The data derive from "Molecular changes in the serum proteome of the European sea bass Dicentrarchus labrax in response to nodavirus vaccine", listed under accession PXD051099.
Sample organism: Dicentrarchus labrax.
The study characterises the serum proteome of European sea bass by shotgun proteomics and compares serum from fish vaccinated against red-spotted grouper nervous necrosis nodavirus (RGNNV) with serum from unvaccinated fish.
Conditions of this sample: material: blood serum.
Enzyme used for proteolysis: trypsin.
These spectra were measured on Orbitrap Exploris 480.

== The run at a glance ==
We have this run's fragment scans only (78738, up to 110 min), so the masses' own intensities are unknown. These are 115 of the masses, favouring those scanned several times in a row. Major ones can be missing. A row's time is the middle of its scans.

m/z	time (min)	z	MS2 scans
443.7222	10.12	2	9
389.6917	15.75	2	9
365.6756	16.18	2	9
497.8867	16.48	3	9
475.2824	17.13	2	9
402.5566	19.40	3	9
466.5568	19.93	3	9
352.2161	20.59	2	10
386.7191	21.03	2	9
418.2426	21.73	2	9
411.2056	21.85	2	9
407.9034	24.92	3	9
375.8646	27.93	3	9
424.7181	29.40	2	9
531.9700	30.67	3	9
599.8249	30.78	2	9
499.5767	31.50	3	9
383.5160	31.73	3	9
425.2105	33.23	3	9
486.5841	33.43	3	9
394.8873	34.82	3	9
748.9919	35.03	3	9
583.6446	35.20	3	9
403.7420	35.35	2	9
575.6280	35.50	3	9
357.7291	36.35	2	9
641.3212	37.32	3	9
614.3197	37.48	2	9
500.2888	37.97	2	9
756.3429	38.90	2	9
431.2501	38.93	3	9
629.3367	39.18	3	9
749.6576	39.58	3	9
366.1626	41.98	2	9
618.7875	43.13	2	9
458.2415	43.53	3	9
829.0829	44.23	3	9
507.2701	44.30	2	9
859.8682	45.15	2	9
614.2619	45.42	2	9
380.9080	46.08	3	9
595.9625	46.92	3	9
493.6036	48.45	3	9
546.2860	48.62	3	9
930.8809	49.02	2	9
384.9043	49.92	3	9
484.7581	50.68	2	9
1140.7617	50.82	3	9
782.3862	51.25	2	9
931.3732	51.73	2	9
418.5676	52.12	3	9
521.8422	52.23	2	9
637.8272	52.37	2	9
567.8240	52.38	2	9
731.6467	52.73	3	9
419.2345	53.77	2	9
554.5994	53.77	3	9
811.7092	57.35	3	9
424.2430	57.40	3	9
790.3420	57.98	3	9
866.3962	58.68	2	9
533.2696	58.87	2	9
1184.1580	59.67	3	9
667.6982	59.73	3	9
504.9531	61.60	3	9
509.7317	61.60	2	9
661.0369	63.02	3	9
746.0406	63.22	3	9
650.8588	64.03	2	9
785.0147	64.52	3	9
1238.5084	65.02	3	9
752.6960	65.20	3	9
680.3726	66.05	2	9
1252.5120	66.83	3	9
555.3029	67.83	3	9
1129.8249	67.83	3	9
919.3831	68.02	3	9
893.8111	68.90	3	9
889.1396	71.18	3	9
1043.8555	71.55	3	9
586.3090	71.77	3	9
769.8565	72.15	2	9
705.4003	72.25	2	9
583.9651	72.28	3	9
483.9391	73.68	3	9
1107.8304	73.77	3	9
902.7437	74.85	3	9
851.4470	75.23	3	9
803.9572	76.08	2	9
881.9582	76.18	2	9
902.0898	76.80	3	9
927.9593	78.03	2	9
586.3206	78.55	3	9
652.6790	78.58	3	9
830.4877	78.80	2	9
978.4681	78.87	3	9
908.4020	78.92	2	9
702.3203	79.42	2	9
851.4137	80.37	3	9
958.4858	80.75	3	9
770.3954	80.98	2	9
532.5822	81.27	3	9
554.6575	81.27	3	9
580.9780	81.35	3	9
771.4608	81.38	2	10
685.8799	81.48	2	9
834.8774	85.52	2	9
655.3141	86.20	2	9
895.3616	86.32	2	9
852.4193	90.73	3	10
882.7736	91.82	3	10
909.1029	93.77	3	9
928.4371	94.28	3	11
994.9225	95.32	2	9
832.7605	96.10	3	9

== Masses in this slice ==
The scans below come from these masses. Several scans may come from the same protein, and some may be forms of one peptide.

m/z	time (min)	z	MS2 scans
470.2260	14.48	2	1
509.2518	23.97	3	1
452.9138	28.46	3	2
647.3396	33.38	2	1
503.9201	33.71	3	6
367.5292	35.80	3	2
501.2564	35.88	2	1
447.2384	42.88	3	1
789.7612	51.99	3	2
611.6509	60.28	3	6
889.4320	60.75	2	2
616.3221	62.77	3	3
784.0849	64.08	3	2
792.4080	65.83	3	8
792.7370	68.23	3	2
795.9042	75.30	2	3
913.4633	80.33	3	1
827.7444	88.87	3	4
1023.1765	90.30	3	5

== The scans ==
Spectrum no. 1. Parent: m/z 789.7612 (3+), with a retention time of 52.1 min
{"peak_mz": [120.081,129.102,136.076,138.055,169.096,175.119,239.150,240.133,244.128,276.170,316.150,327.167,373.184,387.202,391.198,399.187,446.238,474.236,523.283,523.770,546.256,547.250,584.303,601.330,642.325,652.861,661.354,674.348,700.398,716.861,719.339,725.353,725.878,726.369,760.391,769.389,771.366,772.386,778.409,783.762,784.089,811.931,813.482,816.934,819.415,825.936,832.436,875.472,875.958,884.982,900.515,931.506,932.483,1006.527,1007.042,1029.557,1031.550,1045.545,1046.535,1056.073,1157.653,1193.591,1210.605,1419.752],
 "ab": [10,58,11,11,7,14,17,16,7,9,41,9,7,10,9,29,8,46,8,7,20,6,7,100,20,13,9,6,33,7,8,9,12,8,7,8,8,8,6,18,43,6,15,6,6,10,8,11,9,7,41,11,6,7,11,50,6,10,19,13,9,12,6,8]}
Fragment ions: y_1+ +R at 175.119; y_5+ at 601.330; y_6+ +V at 700.398; y_7+ +L at 813.482; y_8+ +S at 900.515; y_9+ +E at 1029.557; y_10+ +K at 1157.653; y_11++ +F at 652.861; y_12+ +D at 1419.752; y_15++ +HLV at 884.982; y_17++ +DQ at 1006.527; y_3-H2O+ at 387.202; y_4-NH3++ at 244.128; y_5-NH3+ at 584.303; b_2-H2O+ at 239.150; b_2-NH3+ at 240.133; b_2-H2O++ at 120.081; b_7-NH3+ at 832.436; b_8-NH3+ at 931.506; b_9-H2O+ at 1045.545; b_9-NH3+ at 1046.535; b_9-NH3++ at 523.770; b_10-NH3+ at 1193.591; b_11-NH3++ at 661.354; b_13-NH3++ at 769.389; parent-H2O+++ at 783.762; parent-NH3+++ at 784.089; int(FK) at 276.170; int(DFK) at 391.198
Plausible peptides:
* QKVDQHLVDFKESLVPVTER, probability 0.99

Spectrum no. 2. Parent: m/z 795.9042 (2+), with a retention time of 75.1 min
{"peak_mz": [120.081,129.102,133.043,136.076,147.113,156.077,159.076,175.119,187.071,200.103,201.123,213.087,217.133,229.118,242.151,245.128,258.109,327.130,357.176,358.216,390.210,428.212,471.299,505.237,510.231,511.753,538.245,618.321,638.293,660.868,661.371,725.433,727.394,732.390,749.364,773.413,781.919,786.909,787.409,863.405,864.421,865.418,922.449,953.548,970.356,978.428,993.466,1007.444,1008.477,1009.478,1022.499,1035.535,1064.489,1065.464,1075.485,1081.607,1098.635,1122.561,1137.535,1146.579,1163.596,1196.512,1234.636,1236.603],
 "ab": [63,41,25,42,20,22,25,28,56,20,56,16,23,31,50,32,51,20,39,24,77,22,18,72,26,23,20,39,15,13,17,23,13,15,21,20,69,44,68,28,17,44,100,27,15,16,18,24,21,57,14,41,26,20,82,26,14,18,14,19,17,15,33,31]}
Fragment ions: nothing assigned
Plausible peptides: none found

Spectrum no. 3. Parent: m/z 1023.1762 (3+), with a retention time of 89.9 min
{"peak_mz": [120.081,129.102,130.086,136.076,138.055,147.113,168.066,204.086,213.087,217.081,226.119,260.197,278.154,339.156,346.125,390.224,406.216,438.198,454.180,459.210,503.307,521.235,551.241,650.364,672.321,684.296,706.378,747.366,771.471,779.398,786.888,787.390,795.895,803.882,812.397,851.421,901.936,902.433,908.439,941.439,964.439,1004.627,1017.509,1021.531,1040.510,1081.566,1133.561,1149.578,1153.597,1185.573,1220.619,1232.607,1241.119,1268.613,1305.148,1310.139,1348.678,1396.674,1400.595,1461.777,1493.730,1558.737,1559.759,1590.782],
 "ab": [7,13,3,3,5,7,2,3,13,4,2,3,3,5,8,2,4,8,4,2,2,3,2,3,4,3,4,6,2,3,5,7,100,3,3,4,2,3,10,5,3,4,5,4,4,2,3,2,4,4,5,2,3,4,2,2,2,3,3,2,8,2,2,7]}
Fragment ions: y_1+ +K at 147.113; y_2+ +L at 260.197; y_7+ at 851.421; y_8+ +G at 908.439; y_9+ +L at 1021.531; y_10+ +Q at 1149.578; y_11+ +A at 1220.619; y_12+ +Q at 1348.678; y_13+ +L at 1461.777; y_22++ at 1241.119; y_23++ +K at 1305.148; b_2+ +SE at 217.081; b_3+ +E at 346.125; b_4+ +L at 459.210; b_9+ at 1017.509; b_11+ +QS at 1232.607; b_14++ +MKD at 803.882; y_1-H2O+ at 129.102; y_1-NH3+ at 130.086; y_14-NH3+ at 1559.759; imm. Y at 136.076
Plausible peptides:
* SEELKTSLEQSMKDLQAQLGPYTDDLK, probability 0.99

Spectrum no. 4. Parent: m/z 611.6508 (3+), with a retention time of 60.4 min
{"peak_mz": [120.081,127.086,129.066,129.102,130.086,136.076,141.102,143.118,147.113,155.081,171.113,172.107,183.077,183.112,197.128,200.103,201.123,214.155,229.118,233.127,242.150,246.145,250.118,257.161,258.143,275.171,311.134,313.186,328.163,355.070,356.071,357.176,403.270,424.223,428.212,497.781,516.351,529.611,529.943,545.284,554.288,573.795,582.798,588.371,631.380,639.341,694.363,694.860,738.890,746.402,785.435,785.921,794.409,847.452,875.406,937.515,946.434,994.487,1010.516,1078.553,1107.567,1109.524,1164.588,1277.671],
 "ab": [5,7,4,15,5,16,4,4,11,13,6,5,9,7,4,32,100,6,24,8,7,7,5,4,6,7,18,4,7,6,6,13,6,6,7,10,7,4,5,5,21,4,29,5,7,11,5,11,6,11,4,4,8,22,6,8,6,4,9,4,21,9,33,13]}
Fragment ions: y_1+ +K at 147.113; y_2+ +Q at 275.171; y_3+ +K at 403.270; y_4+ +L at 516.351; y_5+ +D at 631.380; y_6+ +D at 746.402; y_7+ +T at 847.452; y_8+ +Y at 1010.516; y_9+ +P at 1107.567; y_9++ at 554.288; y_10+ +G at 1164.588; y_10++ at 582.798; y_11+ +L at 1277.671; y_11++ at 639.341; y_13++ +AQ at 738.890; b_2+ +DL at 229.118; b_3+ +Q at 357.176; b_4+ +A at 428.212; y_1-H2O+ at 129.102; y_1-NH3+ at 130.086; y_2-H2O+ at 257.161; y_2-NH3+ at 258.143; y_9-H2O++ at 545.284; y_10-H2O++ at 573.795; y_12-H2O++ at 694.363; y_12-NH3++ at 694.860; y_14-NH3++ at 794.409; a_2+ at 201.123; int(GP-CO) at 127.086; int(LG-CO) at 143.118; int(GP) at 155.081; int(LG) at 171.113; int(QA-CO) at 172.107; int(QA) at 200.103; int(LQ-CO) at 214.155; int(LQ) at 242.150; int(LQA) at 313.186; int(QAQ) at 328.163; imm. Y at 136.076
Plausible peptides:
* DLQAQLGPYTDDLKQK, probability 0.99

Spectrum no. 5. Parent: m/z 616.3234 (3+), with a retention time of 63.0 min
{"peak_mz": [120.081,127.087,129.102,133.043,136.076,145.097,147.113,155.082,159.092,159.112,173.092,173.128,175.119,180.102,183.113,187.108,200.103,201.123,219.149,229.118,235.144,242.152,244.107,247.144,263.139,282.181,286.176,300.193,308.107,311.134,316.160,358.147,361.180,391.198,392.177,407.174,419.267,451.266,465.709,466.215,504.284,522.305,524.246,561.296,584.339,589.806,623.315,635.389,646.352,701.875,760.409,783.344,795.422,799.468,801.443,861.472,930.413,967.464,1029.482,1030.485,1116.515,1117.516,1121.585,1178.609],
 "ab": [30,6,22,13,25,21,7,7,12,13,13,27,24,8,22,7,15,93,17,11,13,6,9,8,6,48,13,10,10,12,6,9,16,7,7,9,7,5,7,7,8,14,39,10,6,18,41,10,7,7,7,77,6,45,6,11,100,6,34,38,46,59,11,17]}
Fragment ions: nothing assigned
Plausible peptides: unknown

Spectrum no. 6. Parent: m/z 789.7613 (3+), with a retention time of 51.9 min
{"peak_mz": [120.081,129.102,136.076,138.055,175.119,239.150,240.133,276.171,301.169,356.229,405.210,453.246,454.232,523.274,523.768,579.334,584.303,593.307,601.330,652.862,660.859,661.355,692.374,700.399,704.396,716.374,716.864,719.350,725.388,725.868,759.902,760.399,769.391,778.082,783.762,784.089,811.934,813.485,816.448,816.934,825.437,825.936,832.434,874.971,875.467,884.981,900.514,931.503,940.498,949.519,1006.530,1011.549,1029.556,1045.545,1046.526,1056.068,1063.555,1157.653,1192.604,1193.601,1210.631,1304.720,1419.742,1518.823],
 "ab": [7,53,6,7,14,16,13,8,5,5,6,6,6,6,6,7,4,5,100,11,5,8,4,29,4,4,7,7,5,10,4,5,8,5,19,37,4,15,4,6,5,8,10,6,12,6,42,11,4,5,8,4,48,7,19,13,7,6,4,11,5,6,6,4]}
Same precursor as scan 1 and at about the same time. Recurring here: that scan's y_7+, y_8+, y_9+, y_10+, y_11++, y_12+, y_15++ and y_17++.
Fragment ions: y_1+ +R at 175.119; y_3+ +TE at 405.210; y_5+ +PV at 601.330; y_5++ at 301.169; y_6+ +V at 700.399; y_7+ +L at 813.485; y_8+ +S at 900.514; y_9+ +E at 1029.556; y_10+ +K at 1157.653; y_10++ at 579.334; y_11+ +F at 1304.720; y_11++ at 652.862; y_12+ +D at 1419.742; y_13+ +V at 1518.823; y_13++ at 759.902; y_14++ +L at 816.448; y_15++ +H at 884.981; y_17++ +DQ at 1006.530; y_18++ +V at 1056.068; b_3+ +QKV at 356.229; b_9+ at 1063.555; b_10+ +F at 1210.631; y_5-NH3+ at 584.303; y_9-H2O+ at 1011.549; y_16-NH3++ at 940.498; b_2-H2O+ at 239.150; b_2-NH3+ at 240.133; b_2-H2O++ at 120.081; b_4-H2O+ at 453.246; b_4-NH3+ at 454.232; b_6-NH3+ at 719.350; b_7-NH3+ at 832.434; b_8-NH3+ at 931.503; b_9-H2O+ at 1045.545; b_9-NH3+ at 1046.526; b_9-H2O++ at 523.274; b_9-NH3++ at 523.768; b_10-H2O+ at 1192.604; b_10-NH3+ at 1193.601; b_11-H2O++ at 660.859; b_11-NH3++ at 661.355; b_12-H2O++ at 725.388; b_12-NH3++ at 725.868; b_13-NH3++ at 769.391; b_14-H2O++ at 825.437; b_14-NH3++ at 825.936; b_15-H2O++ at 874.971; b_15-NH3++ at 875.467; parent-H2O+++ at 783.762; parent-NH3+++ at 784.089; int(FK) at 276.171; y_13++ isotope at 760.399
Plausible peptides:
* QKVDQHLVDFKESLVPVTER, probability 0.99

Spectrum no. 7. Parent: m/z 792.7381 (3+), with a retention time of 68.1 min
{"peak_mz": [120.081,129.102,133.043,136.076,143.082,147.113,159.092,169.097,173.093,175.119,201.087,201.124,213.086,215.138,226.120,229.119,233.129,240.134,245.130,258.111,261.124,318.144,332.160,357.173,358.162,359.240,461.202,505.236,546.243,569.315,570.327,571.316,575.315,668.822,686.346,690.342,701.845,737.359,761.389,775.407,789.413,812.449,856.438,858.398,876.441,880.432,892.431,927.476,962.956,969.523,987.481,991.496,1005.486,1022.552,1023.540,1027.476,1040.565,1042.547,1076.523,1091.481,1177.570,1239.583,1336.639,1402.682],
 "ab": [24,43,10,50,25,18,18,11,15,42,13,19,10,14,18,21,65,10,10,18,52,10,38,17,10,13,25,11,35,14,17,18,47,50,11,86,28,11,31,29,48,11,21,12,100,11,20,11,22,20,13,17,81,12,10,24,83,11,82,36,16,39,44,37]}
Fragment ions: y_1+ +R at 175.119; y_3+ +AL at 359.240; y_5+ +SE at 575.315; y_6+ +D at 690.342; y_7+ +V at 789.413; y_8+ +S at 876.441; y_9+ +E at 1005.486; y_10+ +A at 1076.523; y_11+ +Y at 1239.583; y_12+ +P at 1336.639; y_12++ at 668.822; b_2+ +VE at 229.119; b_7+ at 856.438; b_8+ +L at 969.523; b_9+ +A at 1040.565; b_10++ +P at 569.315; y_9-H2O+ at 987.481; b_9-H2O+ at 1022.552; b_9-NH3+ at 1023.540; a_2+ at 201.124; int(AP) at 169.097; int(AE-CO) at 173.093; int(AE) at 201.087; int(PY-CO) at 233.129; int(EQ) at 258.111; int(PY) at 261.124; int(APY) at 332.160; int(PYAE) at 461.202; imm. Y at 136.076
Plausible peptides:
* VEQLKQ(+0.98)ELAPYAESVDSEALR, probability 0.50
* VEQ(+0.98)LKQELAPYAESVDSEALR, probability 0.50
The site of the modification is ambiguous.

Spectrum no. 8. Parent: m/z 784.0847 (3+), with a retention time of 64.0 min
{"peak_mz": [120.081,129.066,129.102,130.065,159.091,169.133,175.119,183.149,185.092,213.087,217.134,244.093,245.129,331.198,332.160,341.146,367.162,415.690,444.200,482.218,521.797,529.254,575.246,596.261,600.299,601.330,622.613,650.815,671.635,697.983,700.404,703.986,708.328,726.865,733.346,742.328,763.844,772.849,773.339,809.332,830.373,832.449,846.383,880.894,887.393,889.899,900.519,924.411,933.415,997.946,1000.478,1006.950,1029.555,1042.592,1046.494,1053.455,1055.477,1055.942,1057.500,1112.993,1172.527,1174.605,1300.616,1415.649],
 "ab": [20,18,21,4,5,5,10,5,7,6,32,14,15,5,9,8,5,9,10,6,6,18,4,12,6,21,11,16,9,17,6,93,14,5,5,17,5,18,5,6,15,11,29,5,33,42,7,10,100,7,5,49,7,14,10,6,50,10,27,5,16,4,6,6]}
Against scan 1, this peptide measures about 17.03 Da lighter. Recurring here: that scan's y_1+, y_5+, y_6+, y_8+ and y_9+.
Fragment ions: y_1+ +R at 175.119; y_5+ at 601.330; y_6+ +V at 700.404; y_8+ +SL at 900.519; y_9+ +E at 1029.555; imm. F at 120.081
Plausible peptides:
* (-17.03)-QKVDQHLVDFKESLVPVTER, probability 0.90
Probable second peptide in the scan: GADPFSSFEDKDGLGPHNFC(+57.02)R [z=3] - b_2+ at 129.066; b_3+ at 244.093; b_4+ at 341.146; y_3+ at 482.218; b_6+ at 575.246; y_4+ at 596.261; y_6+ at 830.373; y_7+ at 887.393; y_8+ at 1000.478; y_9+ at 1057.500; y_10+ at 1172.527; y_11+ at 1300.616; y_12+ at 1415.649

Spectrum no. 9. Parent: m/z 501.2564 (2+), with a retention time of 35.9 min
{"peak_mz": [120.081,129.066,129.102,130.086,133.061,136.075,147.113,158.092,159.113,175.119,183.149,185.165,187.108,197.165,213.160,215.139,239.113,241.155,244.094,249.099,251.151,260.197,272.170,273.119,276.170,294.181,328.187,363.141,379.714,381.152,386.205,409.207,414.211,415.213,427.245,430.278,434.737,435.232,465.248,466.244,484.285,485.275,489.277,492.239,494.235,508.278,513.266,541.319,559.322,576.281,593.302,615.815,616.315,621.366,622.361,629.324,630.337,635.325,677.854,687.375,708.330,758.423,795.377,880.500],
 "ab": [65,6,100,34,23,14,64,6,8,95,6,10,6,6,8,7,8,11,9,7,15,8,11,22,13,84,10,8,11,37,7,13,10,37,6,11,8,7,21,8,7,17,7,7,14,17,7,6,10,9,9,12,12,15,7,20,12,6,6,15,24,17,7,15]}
Fragment ions: y_1+ +K at 147.113; y_2+ +F at 294.181; y_3+ +D at 409.207; y_4+ +V at 508.278; y_5+ +L at 621.366; y_6+ +H at 758.423; y_6++ at 379.714; b_2+ +DQ at 244.094; b_3+ +H at 381.152; b_4+ +L at 494.235; b_5+ +V at 593.302; b_6+ +D at 708.330; y_1-H2O+ at 129.102; y_1-NH3+ at 130.086; y_2-H2O+ at 276.170; y_7-H2O++ at 434.737; y_7-NH3++ at 435.232; b_3-H2O+ at 363.141; b_5-NH3+ at 576.281; a_4+ at 466.244; int(LV-CO) at 185.165; int(LV) at 213.160; int(HL) at 251.151; int(LVD) at 328.187; int(HLVD) at 465.248; imm. F at 120.081
Plausible peptides:
* DQHLVDFK, probability 0.99

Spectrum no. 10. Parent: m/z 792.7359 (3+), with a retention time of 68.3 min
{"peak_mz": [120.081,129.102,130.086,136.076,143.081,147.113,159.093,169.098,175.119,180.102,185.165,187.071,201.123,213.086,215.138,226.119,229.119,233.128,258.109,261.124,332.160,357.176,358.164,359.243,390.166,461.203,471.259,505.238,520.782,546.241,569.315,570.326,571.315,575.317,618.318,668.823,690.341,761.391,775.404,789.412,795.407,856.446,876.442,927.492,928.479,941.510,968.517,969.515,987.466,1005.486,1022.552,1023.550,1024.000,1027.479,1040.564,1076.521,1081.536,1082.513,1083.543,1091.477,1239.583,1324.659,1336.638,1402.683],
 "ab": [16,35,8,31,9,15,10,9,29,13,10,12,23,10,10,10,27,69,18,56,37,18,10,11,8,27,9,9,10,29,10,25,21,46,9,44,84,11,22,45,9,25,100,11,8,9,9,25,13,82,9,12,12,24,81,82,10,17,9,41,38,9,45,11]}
Fragment ions: y_1+ +R at 175.119; y_3+ +AL at 359.243; y_5+ +SE at 575.317; y_6+ +D at 690.341; y_7+ +V at 789.412; y_8+ +S at 876.442; y_9+ +E at 1005.486; y_10+ +A at 1076.521; y_11+ +Y at 1239.583; y_12+ +P at 1336.638; y_12++ at 668.823; b_2+ +VE at 229.119; b_3+ +Q at 357.176; b_7+ at 856.446; b_8+ +L at 969.515; b_9+ +A at 1040.564; b_9++ at 520.782; b_10++ +P at 569.315; y_4-NH3+ at 471.259; y_9-H2O+ at 987.466; b_9-H2O+ at 1022.552; a_2+ at 201.123; int(AP) at 169.098; int(PY-CO) at 233.128; int(EQ) at 258.109; int(PY) at 261.124; int(APY) at 332.160; int(PYAE) at 461.203; imm. Y at 136.076
Plausible peptides:
* VEQLKQ(+0.98)ELAPYAESVDSEALR, probability 0.80
* VEQ(+0.98)LKQELAPYAESVDSEALR, probability 0.15
The site of the modification is ambiguous.

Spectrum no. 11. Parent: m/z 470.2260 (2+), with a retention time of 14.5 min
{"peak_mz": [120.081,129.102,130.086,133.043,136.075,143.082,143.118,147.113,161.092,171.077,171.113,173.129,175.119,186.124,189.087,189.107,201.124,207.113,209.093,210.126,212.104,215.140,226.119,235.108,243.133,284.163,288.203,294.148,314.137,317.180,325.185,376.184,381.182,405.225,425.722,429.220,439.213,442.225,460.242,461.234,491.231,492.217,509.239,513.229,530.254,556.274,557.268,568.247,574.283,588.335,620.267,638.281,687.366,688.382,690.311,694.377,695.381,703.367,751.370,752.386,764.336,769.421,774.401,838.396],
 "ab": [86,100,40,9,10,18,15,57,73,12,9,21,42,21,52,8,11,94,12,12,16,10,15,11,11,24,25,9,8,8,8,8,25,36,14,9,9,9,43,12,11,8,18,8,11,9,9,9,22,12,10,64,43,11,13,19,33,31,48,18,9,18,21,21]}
Fragment ions: y_1+ +K at 147.113; y_2+ +M(+15.99) at 294.148; y_3+ +S at 381.182; y_4+ +Q at 509.239; y_5+ +E at 638.281; y_6+ +L at 751.370; y_6++ at 376.184; y_7+ +S at 838.396; b_2+ +TS at 189.087; y_1-H2O+ at 129.102; y_1-NH3+ at 130.086; y_3-CH4SO+ at 317.180; y_4-H2O+ at 491.231; y_4-NH3+ at 492.217; y_5-CH4SO+ at 574.283; y_5-H2O+ at 620.267; y_6-CH4SO+ at 687.366; y_7-CH4SO+ at 774.401; b_2-H2O+ at 171.077; b_3-H2O+ at 284.163; a_2+ at 161.092
Plausible peptides:
* TSLEQSM(+15.99)K, probability 0.99

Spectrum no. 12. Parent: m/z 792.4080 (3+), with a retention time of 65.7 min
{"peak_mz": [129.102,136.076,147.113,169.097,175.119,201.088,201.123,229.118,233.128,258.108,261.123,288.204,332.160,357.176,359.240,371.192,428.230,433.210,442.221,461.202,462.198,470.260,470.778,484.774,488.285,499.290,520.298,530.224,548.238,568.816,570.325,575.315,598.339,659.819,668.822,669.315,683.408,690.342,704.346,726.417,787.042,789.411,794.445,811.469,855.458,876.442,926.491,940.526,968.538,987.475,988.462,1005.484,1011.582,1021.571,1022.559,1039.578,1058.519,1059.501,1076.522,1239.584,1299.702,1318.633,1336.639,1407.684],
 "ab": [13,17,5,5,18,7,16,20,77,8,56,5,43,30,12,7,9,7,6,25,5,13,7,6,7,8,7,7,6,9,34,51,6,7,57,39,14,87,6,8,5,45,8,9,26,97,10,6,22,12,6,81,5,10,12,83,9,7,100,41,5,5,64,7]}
Fragment ions: y_1+ +R at 175.119; y_2+ +L at 288.204; y_3+ +A at 359.240; y_4+ +E at 488.285; y_5+ +S at 575.315; y_6+ +D at 690.342; y_7+ +V at 789.411; y_8+ +S at 876.442; y_9+ +E at 1005.484; y_10+ +A at 1076.522; y_11+ +Y at 1239.584; y_12+ +P at 1336.639; y_12++ at 668.822; y_13+ +A at 1407.684; y_13++ at 704.346; b_2+ +VE at 229.118; b_3+ +Q at 357.176; b_4+ +L at 470.260; b_6+ +KQ at 726.417; b_7+ +E at 855.458; b_7++ at 428.230; b_8+ +L at 968.538; b_8++ at 484.774; b_9+ +A at 1039.578; b_9++ at 520.298; b_10++ +P at 568.816; b_11+ +Y at 1299.702; y_9-H2O+ at 987.475; y_9-NH3+ at 988.462; y_10-H2O+ at 1058.519; y_10-NH3+ at 1059.501; y_12-H2O+ at 1318.633; y_12-H2O++ at 659.819; b_9-H2O+ at 1021.571; b_9-NH3+ at 1022.559; a_2+ at 201.123; a_9+ at 1011.582; int(AP) at 169.097; int(AE) at 201.088; int(PY-CO) at 233.128; int(EQ) at 258.108; int(PY) at 261.123; int(APY) at 332.160; int(EQL) at 371.192; int(PYAE) at 461.202; int(EQLK) at 499.290; int(PYAES) at 548.238; imm. Y at 136.076
Plausible peptides:
* VEQLKQELAPYAESVDSEALR, probability 0.99

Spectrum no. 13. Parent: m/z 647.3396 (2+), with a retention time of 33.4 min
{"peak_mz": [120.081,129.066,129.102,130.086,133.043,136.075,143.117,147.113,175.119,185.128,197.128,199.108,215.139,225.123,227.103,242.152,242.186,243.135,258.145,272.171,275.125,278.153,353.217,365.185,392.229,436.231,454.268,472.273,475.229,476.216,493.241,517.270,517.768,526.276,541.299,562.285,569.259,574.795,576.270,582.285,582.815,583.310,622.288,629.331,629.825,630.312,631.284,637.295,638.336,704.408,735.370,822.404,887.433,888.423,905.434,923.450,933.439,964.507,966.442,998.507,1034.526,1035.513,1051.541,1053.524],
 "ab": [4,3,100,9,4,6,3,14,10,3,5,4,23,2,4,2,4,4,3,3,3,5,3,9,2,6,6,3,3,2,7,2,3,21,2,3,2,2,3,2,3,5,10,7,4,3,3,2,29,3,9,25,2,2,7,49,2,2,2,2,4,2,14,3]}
Fragment ions: y_1+ +K at 147.113; y_2+ +M at 278.153; y_3+ +S at 365.185; y_4+ +Q at 493.241; y_5+ +E at 622.288; y_6+ +L at 735.370; y_7+ +S at 822.404; y_8+ +T at 923.450; y_9+ +K at 1051.541; y_9++ at 526.276; y_10++ +L at 582.815; b_2+ +EL at 243.135; b_4+ +KT at 472.273; y_1-H2O+ at 129.102; y_1-NH3+ at 130.086; y_4-H2O+ at 475.229; y_4-NH3+ at 476.216; y_8-H2O+ at 905.434; y_9-NH3+ at 1034.526; y_9-H2O++ at 517.270; y_9-NH3++ at 517.768; b_2-H2O+ at 225.123; b_3-H2O+ at 353.217; b_4-H2O+ at 454.268; b_5-H2O+ at 541.299; b_9-H2O+ at 998.507; a_2+ at 215.139; parent-H2O++ at 638.336; int(LK) at 242.186
Plausible peptides:
* ELKTSLEQSMK, probability 0.99

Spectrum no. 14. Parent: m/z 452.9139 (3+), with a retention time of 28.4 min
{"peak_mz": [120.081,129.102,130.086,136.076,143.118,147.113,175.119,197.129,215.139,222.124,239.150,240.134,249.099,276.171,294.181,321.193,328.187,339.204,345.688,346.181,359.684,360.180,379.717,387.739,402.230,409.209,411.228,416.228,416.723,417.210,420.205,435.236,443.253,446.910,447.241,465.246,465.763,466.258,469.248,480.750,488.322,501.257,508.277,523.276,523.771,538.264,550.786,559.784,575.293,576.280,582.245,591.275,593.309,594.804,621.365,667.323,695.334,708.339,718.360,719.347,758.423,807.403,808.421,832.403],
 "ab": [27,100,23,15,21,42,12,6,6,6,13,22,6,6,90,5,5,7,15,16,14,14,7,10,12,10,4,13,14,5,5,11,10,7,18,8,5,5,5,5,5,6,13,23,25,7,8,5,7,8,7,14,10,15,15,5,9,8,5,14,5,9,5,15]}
Against scan 9, the neutral mass is about 355.22 Da heavier. Shared peaks include that scan's y_1+, y_2+, y_3+, y_4+, y_5+, y_6+ and y_6++.
Fragment ions: y_1+ +K at 147.113; y_2+ +F at 294.181; y_3+ +D at 409.209; y_4+ +V at 508.277; y_5+ +L at 621.365; y_6+ +H at 758.423; y_6++ at 379.717; y_8++ +DQ at 501.257; y_9++ +V at 550.786; y_1-H2O+ at 129.102; y_1-NH3+ at 130.086; y_2-H2O+ at 276.171; y_7-NH3++ at 435.236; b_2-H2O+ at 239.150; b_2-NH3+ at 240.134; b_2-H2O++ at 120.081; b_3-NH3+ at 339.204; b_6-H2O+ at 718.360; b_6-NH3+ at 719.347; b_6-H2O++ at 359.684; b_6-NH3++ at 360.180; b_7-H2O++ at 416.228; b_7-NH3++ at 416.723; b_8-H2O++ at 465.763; b_8-NH3++ at 466.258; b_9-H2O++ at 523.276; b_9-NH3++ at 523.771; parent-H2O+++ at 446.910; parent-NH3+++ at 447.241; int(LVD) at 328.187; int(HLVD) at 465.246
Plausible peptides:
* QKVDQHLVDFK, probability 0.99

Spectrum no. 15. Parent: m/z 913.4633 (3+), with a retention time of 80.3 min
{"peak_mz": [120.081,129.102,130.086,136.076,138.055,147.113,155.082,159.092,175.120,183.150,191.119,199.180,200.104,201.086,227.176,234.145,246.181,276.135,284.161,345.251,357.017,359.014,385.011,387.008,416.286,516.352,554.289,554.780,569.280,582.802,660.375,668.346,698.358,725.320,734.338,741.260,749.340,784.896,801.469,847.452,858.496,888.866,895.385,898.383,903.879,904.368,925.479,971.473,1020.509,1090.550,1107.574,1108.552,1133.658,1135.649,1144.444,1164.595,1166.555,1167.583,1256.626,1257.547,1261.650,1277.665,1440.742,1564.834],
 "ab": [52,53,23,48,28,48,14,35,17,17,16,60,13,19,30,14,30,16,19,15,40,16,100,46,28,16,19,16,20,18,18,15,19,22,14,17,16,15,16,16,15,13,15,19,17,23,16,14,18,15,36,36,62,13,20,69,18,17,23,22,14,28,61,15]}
Fragment ions: y_1+ +K at 147.113; y_4+ +LKQ at 516.352; y_7+ +TDD at 847.452; y_9+ +PY at 1107.574; y_9++ at 554.289; y_10+ +G at 1164.595; y_10++ at 582.802; y_11+ +L at 1277.665; y_1-H2O+ at 129.102; y_1-NH3+ at 130.086; y_9-NH3+ at 1090.550; b_3-H2O+ at 284.161; imm. Y at 136.076
Plausible peptides:
* TSLEQSMKDLQAQLGPYTDDLKQK at M+1, probability 0.90

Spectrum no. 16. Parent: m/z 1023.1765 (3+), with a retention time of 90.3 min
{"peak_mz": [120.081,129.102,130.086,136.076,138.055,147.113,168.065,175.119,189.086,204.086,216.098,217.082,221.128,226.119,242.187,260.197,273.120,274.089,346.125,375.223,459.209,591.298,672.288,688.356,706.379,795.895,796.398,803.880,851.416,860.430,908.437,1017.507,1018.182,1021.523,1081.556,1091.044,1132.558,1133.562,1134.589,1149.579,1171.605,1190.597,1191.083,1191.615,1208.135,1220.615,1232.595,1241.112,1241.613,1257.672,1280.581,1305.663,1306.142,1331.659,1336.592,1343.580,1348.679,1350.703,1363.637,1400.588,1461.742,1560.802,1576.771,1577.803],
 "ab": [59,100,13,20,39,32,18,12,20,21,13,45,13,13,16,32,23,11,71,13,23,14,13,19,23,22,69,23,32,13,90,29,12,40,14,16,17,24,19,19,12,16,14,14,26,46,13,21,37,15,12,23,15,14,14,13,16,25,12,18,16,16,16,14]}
Same precursor as scan 3 and at about the same time. Shared peaks include scan 3's y_2+, y_7+, y_8+, y_9+, y_10+, y_11+, y_12+ and y_22++.
Fragment ions: y_1+ +K at 147.113; y_2+ +L at 260.197; y_3+ +D at 375.223; y_5+ +TD at 591.298; y_7+ +PY at 851.416; y_8+ +G at 908.437; y_9+ +L at 1021.523; y_10+ +Q at 1149.579; y_11+ +A at 1220.615; y_12+ +Q at 1348.679; y_14+ +DL at 1576.771; y_21++ at 1190.597; y_22++ +T at 1241.112; b_2+ +SE at 217.082; b_3+ +E at 346.125; b_4+ +L at 459.209; b_6+ +KT at 688.356; b_9+ +SLE at 1017.507; b_11+ +QS at 1232.595; b_12+ +M at 1363.637; b_14++ +KD at 803.880; b_15++ +L at 860.430; y_1-H2O+ at 129.102; y_1-NH3+ at 130.086; y_2-H2O+ at 242.187; y_10-NH3+ at 1132.558; y_12-NH3+ at 1331.659; a_2+ at 189.086; int(QS) at 216.098; imm. Y at 136.076; y_10-NH3+ isotope at 1133.562; y_22++ isotope at 1241.613
Plausible peptides:
* SEELKTSLEQSMKDLQAQLGPYTDDLK, probability 0.99

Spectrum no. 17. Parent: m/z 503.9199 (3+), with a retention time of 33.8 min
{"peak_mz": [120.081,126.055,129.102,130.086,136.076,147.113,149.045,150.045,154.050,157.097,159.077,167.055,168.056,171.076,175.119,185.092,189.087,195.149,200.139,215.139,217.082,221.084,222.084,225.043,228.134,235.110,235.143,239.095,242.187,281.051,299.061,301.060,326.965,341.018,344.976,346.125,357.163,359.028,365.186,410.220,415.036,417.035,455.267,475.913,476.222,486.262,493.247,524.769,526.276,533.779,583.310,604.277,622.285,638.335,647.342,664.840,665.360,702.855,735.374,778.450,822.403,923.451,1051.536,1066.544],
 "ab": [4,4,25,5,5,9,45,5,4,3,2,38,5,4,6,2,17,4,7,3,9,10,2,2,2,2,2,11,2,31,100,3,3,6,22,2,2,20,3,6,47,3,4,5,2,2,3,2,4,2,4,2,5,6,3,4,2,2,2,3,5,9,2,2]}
Relative to scan 13, the neutral mass is about 216.07 Da heavier. The peaks in common include scan 13's y_3+, y_4+, y_5+, y_6+, y_7+, y_8+, y_9+ and y_9++.
Fragment ions: y_1+ +K at 147.113; y_3+ +SM at 365.186; y_4+ +Q at 493.247; y_5+ +E at 622.285; y_6+ +L at 735.374; y_7+ +S at 822.403; y_8+ +T at 923.451; y_9+ +K at 1051.536; y_9++ at 526.276; y_11++ +EL at 647.342; b_2+ +SE at 217.082; b_3+ +E at 346.125; y_1-H2O+ at 129.102; y_1-NH3+ at 130.086; y_4-NH3+ at 476.222; y_5-H2O+ at 604.277; y_11-H2O++ at 638.335; y_12-H2O++ at 702.855; a_2+ at 189.087
Plausible peptides:
* SEELKTSLEQSMK, probability 0.99

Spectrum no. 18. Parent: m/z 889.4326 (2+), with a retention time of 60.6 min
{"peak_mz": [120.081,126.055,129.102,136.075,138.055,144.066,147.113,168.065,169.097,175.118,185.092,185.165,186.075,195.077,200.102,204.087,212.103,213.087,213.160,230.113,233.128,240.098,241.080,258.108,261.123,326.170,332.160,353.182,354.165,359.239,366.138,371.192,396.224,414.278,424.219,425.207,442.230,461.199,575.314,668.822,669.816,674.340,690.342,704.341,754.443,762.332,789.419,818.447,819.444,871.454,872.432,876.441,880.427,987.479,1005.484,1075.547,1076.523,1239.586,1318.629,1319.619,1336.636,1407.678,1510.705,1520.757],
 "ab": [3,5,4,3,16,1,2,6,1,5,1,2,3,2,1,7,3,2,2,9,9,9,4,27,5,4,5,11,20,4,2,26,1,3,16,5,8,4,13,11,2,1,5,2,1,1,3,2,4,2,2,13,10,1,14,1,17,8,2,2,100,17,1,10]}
Compared with scan 12, this peptide measures about 597.35 Da lighter. Shared peaks include that scan's y_8+, y_9+, y_10+, y_11+, y_12+, y_12++, y_13+ and y_13++. Moved by the same mass: that scan's b_7+ to 258.108 (b_2+ here), b_8+ to 371.192 (b_3+ here), b_9+ to 442.230 (b_4+ here).
Fragment ions: y_1+ +R at 175.118; y_3+ +AL at 359.239; y_5+ +SE at 575.314; y_6+ +D at 690.342; y_8+ +SV at 876.441; y_9+ +E at 1005.484; y_10+ +A at 1076.523; y_11+ +Y at 1239.586; y_12+ +P at 1336.636; y_12++ at 668.822; y_13+ +A at 1407.678; y_13++ at 704.341; y_14+ +L at 1520.757; b_2+ +QE at 258.108; b_3+ +L at 371.192; b_4+ +A at 442.230; y_9-H2O+ at 987.479; y_12-H2O+ at 1318.629; y_12-NH3+ at 1319.619; b_2-H2O+ at 240.098; b_2-NH3+ at 241.080; b_3-H2O+ at 353.182; b_3-NH3+ at 354.165; b_4-H2O+ at 424.219; b_4-NH3+ at 425.207; a_2+ at 230.113; parent-H2O++ at 880.427; int(AP) at 169.097; int(PY-CO) at 233.128; int(PY) at 261.123; int(APY) at 332.160; int(PYAE) at 461.199; imm. Y at 136.075
Plausible peptides:
* QELAPYAESVDSEALR, probability 0.99

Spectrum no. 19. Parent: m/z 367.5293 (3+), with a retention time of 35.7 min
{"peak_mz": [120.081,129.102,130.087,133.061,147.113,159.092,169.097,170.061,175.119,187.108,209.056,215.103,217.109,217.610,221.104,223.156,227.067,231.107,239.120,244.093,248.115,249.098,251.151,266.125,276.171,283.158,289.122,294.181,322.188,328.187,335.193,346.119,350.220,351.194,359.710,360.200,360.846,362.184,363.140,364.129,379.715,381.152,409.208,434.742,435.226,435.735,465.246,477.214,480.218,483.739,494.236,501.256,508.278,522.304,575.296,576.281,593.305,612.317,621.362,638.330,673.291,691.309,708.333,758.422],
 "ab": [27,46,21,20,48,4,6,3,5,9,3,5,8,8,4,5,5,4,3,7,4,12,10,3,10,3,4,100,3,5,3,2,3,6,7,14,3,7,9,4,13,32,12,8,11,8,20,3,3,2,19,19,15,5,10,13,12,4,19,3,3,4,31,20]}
Against scan 9, the neutral mass is about 99.07 Da heavier. Shared peaks include that scan's y_1+, y_2+, y_3+, y_4+, y_5+, y_6+ and y_6++. Shifted by that mass: scan 9's b_3+ to 480.218 (b_4+ here), b_4+ to 593.305 (b_5+ here).
Fragment ions: y_1+ +K at 147.113; y_2+ +F at 294.181; y_3+ +D at 409.208; y_4+ +V at 508.278; y_5+ +L at 621.362; y_6+ +H at 758.422; y_6++ at 379.715; y_8++ +DQ at 501.256; b_2+ +VD at 215.103; b_4+ +QH at 480.218; b_5+ +L at 593.305; y_1-H2O+ at 129.102; y_1-NH3+ at 130.087; y_2-H2O+ at 276.171; y_7-H2O++ at 434.742; y_7-NH3++ at 435.226; b_5-H2O+ at 575.296; b_5-NH3+ at 576.281; a_2+ at 187.108; int(HL-CO) at 223.156; int(DQ) at 244.093; int(HL) at 251.151; int(QH) at 266.125; int(LVD) at 328.187; int(HLV) at 350.220; int(DQH) at 381.152; int(HLVD) at 465.246; int(DQHL) at 494.236; imm. F at 120.081
Plausible peptides:
* VDQHLVDFK, probability 0.99

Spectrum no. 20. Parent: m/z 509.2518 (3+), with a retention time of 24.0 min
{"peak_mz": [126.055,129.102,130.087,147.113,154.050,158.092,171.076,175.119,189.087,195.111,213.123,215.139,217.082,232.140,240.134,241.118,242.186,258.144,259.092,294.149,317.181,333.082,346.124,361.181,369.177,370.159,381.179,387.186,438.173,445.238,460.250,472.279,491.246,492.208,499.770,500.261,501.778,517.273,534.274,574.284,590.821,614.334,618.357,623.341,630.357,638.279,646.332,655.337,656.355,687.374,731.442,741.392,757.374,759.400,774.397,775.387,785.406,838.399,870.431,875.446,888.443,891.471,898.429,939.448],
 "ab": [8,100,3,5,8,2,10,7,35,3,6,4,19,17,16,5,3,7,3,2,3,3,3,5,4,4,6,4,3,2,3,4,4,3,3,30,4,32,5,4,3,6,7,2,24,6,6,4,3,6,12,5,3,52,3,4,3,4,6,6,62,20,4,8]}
Compared with scan 17, the neutral mass is about 16.00 Da heavier. The peaks in common include that scan's b_2+, b_3+ and y_1+. Shifted by that mass, divided by the ion's charge: that scan's y_3+ to 381.179, y_5+ to 638.279, y_7+ to 838.399, y_8+ to 939.448, y_9++ to 534.274.
Fragment ions: y_1+ +K at 147.113; y_2+ +M(+15.99) at 294.149; y_3+ +S at 381.179; y_5+ +EQ at 638.279; y_7+ +SL at 838.399; y_8+ +T at 939.448; y_9++ +K at 534.274; y_10++ +L at 590.821; y_11++ +E at 655.337; b_2+ +SE at 217.082; b_3+ +E at 346.124; b_7+ at 775.387; y_1-H2O+ at 129.102; y_1-NH3+ at 130.087; y_3-CH4SO+ at 317.181; y_4-CH4SO+ at 445.238; y_4-NH3+ at 492.208; y_5-CH4SO+ at 574.284; y_7-CH4SO+ at 774.397; y_8-CH4SO+ at 875.446; y_11-CH4SO++ at 623.341; y_11-H2O++ at 646.332; b_7-H2O+ at 757.374; a_2+ at 189.087; int(ELKT) at 472.279
Plausible peptides:
* SEELKTSLEQSM(+15.99)K, probability 0.99

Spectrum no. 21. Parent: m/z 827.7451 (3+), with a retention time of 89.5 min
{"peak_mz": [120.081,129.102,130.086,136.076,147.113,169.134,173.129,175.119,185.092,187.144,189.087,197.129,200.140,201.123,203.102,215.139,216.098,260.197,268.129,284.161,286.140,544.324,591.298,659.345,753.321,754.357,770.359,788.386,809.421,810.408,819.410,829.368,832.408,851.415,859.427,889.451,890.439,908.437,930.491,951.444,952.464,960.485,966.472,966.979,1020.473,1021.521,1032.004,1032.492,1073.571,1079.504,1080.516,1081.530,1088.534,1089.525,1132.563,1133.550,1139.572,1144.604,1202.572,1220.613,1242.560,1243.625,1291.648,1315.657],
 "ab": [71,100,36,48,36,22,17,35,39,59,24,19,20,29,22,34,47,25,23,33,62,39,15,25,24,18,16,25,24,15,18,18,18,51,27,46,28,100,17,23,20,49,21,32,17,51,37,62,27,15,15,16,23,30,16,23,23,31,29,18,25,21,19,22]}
Against scan 3, this peptide measures about 586.29 Da lighter. Shared peaks include scan 3's y_1+, y_2+, y_7+, y_8+, y_9+ and y_11+.
Fragment ions: y_1+ +K at 147.113; y_2+ +L at 260.197; y_5+ +TDD at 591.298; y_6+ +Y at 754.357; y_7+ +P at 851.415; y_8+ +G at 908.437; y_9+ +L at 1021.521; y_11+ +AQ at 1220.613; b_2+ +TS at 189.087; b_9+ at 1020.473; b_10+ +L at 1133.550; y_1-H2O+ at 129.102; y_1-NH3+ at 130.086; y_19-H2O++ at 1081.530; b_3-H2O+ at 284.161; imm. Y at 136.076
Plausible peptides:
* TSLEQSMKDLQAQLGPYTDDLK, probability 0.99

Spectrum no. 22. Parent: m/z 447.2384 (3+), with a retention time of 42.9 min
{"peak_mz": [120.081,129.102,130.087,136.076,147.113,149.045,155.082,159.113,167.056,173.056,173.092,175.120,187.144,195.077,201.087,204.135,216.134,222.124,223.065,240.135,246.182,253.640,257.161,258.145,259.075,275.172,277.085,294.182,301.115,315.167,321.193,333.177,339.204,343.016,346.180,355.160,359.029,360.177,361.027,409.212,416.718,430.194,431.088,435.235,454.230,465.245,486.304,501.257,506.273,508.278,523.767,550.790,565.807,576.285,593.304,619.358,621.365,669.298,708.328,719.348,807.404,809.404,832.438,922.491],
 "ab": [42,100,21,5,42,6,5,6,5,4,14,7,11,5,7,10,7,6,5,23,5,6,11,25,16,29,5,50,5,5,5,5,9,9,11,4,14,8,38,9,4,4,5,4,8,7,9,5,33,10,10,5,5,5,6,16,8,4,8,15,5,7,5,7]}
Against scan 14, this peptide measures about 17.03 Da lighter. Shared peaks include scan 14's y_1+, y_2+, y_3+, y_4+, y_5+, y_8++ and y_9++.
Fragment ions: y_1+ +K at 147.113; y_2+ +F at 294.182; y_3+ +D at 409.212; y_4+ +V at 508.278; y_5+ +L at 621.365; y_8++ +DQH at 501.257; y_9++ +V at 550.790; b_2+ +(-17.03)-QK at 240.135; b_3+ +V at 339.204; b_4+ +D at 454.230; b_6+ +QH at 719.348; b_6++ at 360.177; b_7+ +L at 832.438; b_7++ at 416.718; b_9++ +VD at 523.767; y_1-H2O+ at 129.102; y_1-NH3+ at 130.087; b_2-H2O+ at 222.124; b_3-H2O+ at 321.193; int(HLVD) at 465.245; imm. F at 120.081
Plausible peptides:
* (-17.03)-QKVDQHLVDFK, probability 0.99

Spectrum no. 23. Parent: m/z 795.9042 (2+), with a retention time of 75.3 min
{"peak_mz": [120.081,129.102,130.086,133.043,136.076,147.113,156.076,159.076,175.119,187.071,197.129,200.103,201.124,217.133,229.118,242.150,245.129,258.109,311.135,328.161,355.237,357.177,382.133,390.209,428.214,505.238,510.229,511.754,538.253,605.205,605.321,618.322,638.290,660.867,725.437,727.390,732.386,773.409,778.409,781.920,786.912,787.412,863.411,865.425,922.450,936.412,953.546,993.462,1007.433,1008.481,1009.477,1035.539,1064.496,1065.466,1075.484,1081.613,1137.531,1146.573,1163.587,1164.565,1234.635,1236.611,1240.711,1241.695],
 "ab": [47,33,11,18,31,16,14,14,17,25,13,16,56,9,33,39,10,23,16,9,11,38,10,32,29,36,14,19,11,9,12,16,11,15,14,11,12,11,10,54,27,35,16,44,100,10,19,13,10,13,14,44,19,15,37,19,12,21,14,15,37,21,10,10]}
Fragment ions: nothing assigned
Plausible peptides: unknown

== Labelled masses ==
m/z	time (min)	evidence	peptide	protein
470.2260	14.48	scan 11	TSLEQSM(+15.99)K	Apolipoprotein A-IV (A0A8C4DD04)
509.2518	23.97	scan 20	SEELKTSLEQSM(+15.99)K	Apolipoprotein A-IV (A0A8C4DD04)
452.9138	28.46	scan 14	QKVDQHLVDFK	Apolipoprotein A-IV (A0A8C4DD04)
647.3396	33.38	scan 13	ELKTSLEQSMK	Apolipoprotein A-IV (A0A8C4DD04)
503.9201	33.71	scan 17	SEELKTSLEQSMK	Apolipoprotein A-IV (A0A8C4DD04)
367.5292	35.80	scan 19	VDQHLVDFK	Apolipoprotein A-IV (A0A8C4DD04)
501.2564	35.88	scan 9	DQHLVDFK	Apolipoprotein A-IV (A0A8C4DD04)
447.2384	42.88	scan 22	(-17.03)-QKVDQHLVDFK	Apolipoprotein A-IV (A0A8C4DD04)
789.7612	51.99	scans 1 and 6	QKVDQHLVDFKESLVPVTER	Apolipoprotein A-IV (A0A8C4DD04)
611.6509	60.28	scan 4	DLQAQLGPYTDDLKQK	Apolipoprotein A-IV (A0A8C4DD04)
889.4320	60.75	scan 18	QELAPYAESVDSEALR	Apolipoprotein A-IV (A0A8C4DD04)
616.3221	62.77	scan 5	unassigned	-
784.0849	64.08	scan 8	(-17.03)-QKVDQHLVDFKESLVPVTER	Apolipoprotein A-IV (A0A8C4DD04)
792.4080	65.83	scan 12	VEQLKQELAPYAESVDSEALR	Apolipoprotein A-IV (A0A8C4DD04)
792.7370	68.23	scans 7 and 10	VEQLKQ(+0.98)ELAPYAESVDSEALR (site uncertain)	Apolipoprotein A-IV (A0A8C4DD04)
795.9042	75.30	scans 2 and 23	unassigned	-
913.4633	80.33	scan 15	TSLEQSMKDLQAQLGPYTDDLKQK at M+1	Apolipoprotein A-IV (A0A8C4DD04)
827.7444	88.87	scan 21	TSLEQSMKDLQAQLGPYTDDLK	Apolipoprotein A-IV (A0A8C4DD04)
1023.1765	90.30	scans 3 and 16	SEELKTSLEQSMKDLQAQLGPYTDDLK	Apolipoprotein A-IV (A0A8C4DD04)

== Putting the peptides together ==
- Scans 1, 3, 4, 6, 7, 8, 9, 10, 11, 12, 13, 14, 15, 16, 17, 18, 19, 20, 21 and 22: 13 peptides of Apolipoprotein A-IV (A0A8C4DD04). These scans cover residues 164-184 and 191-237 of its 286 residues.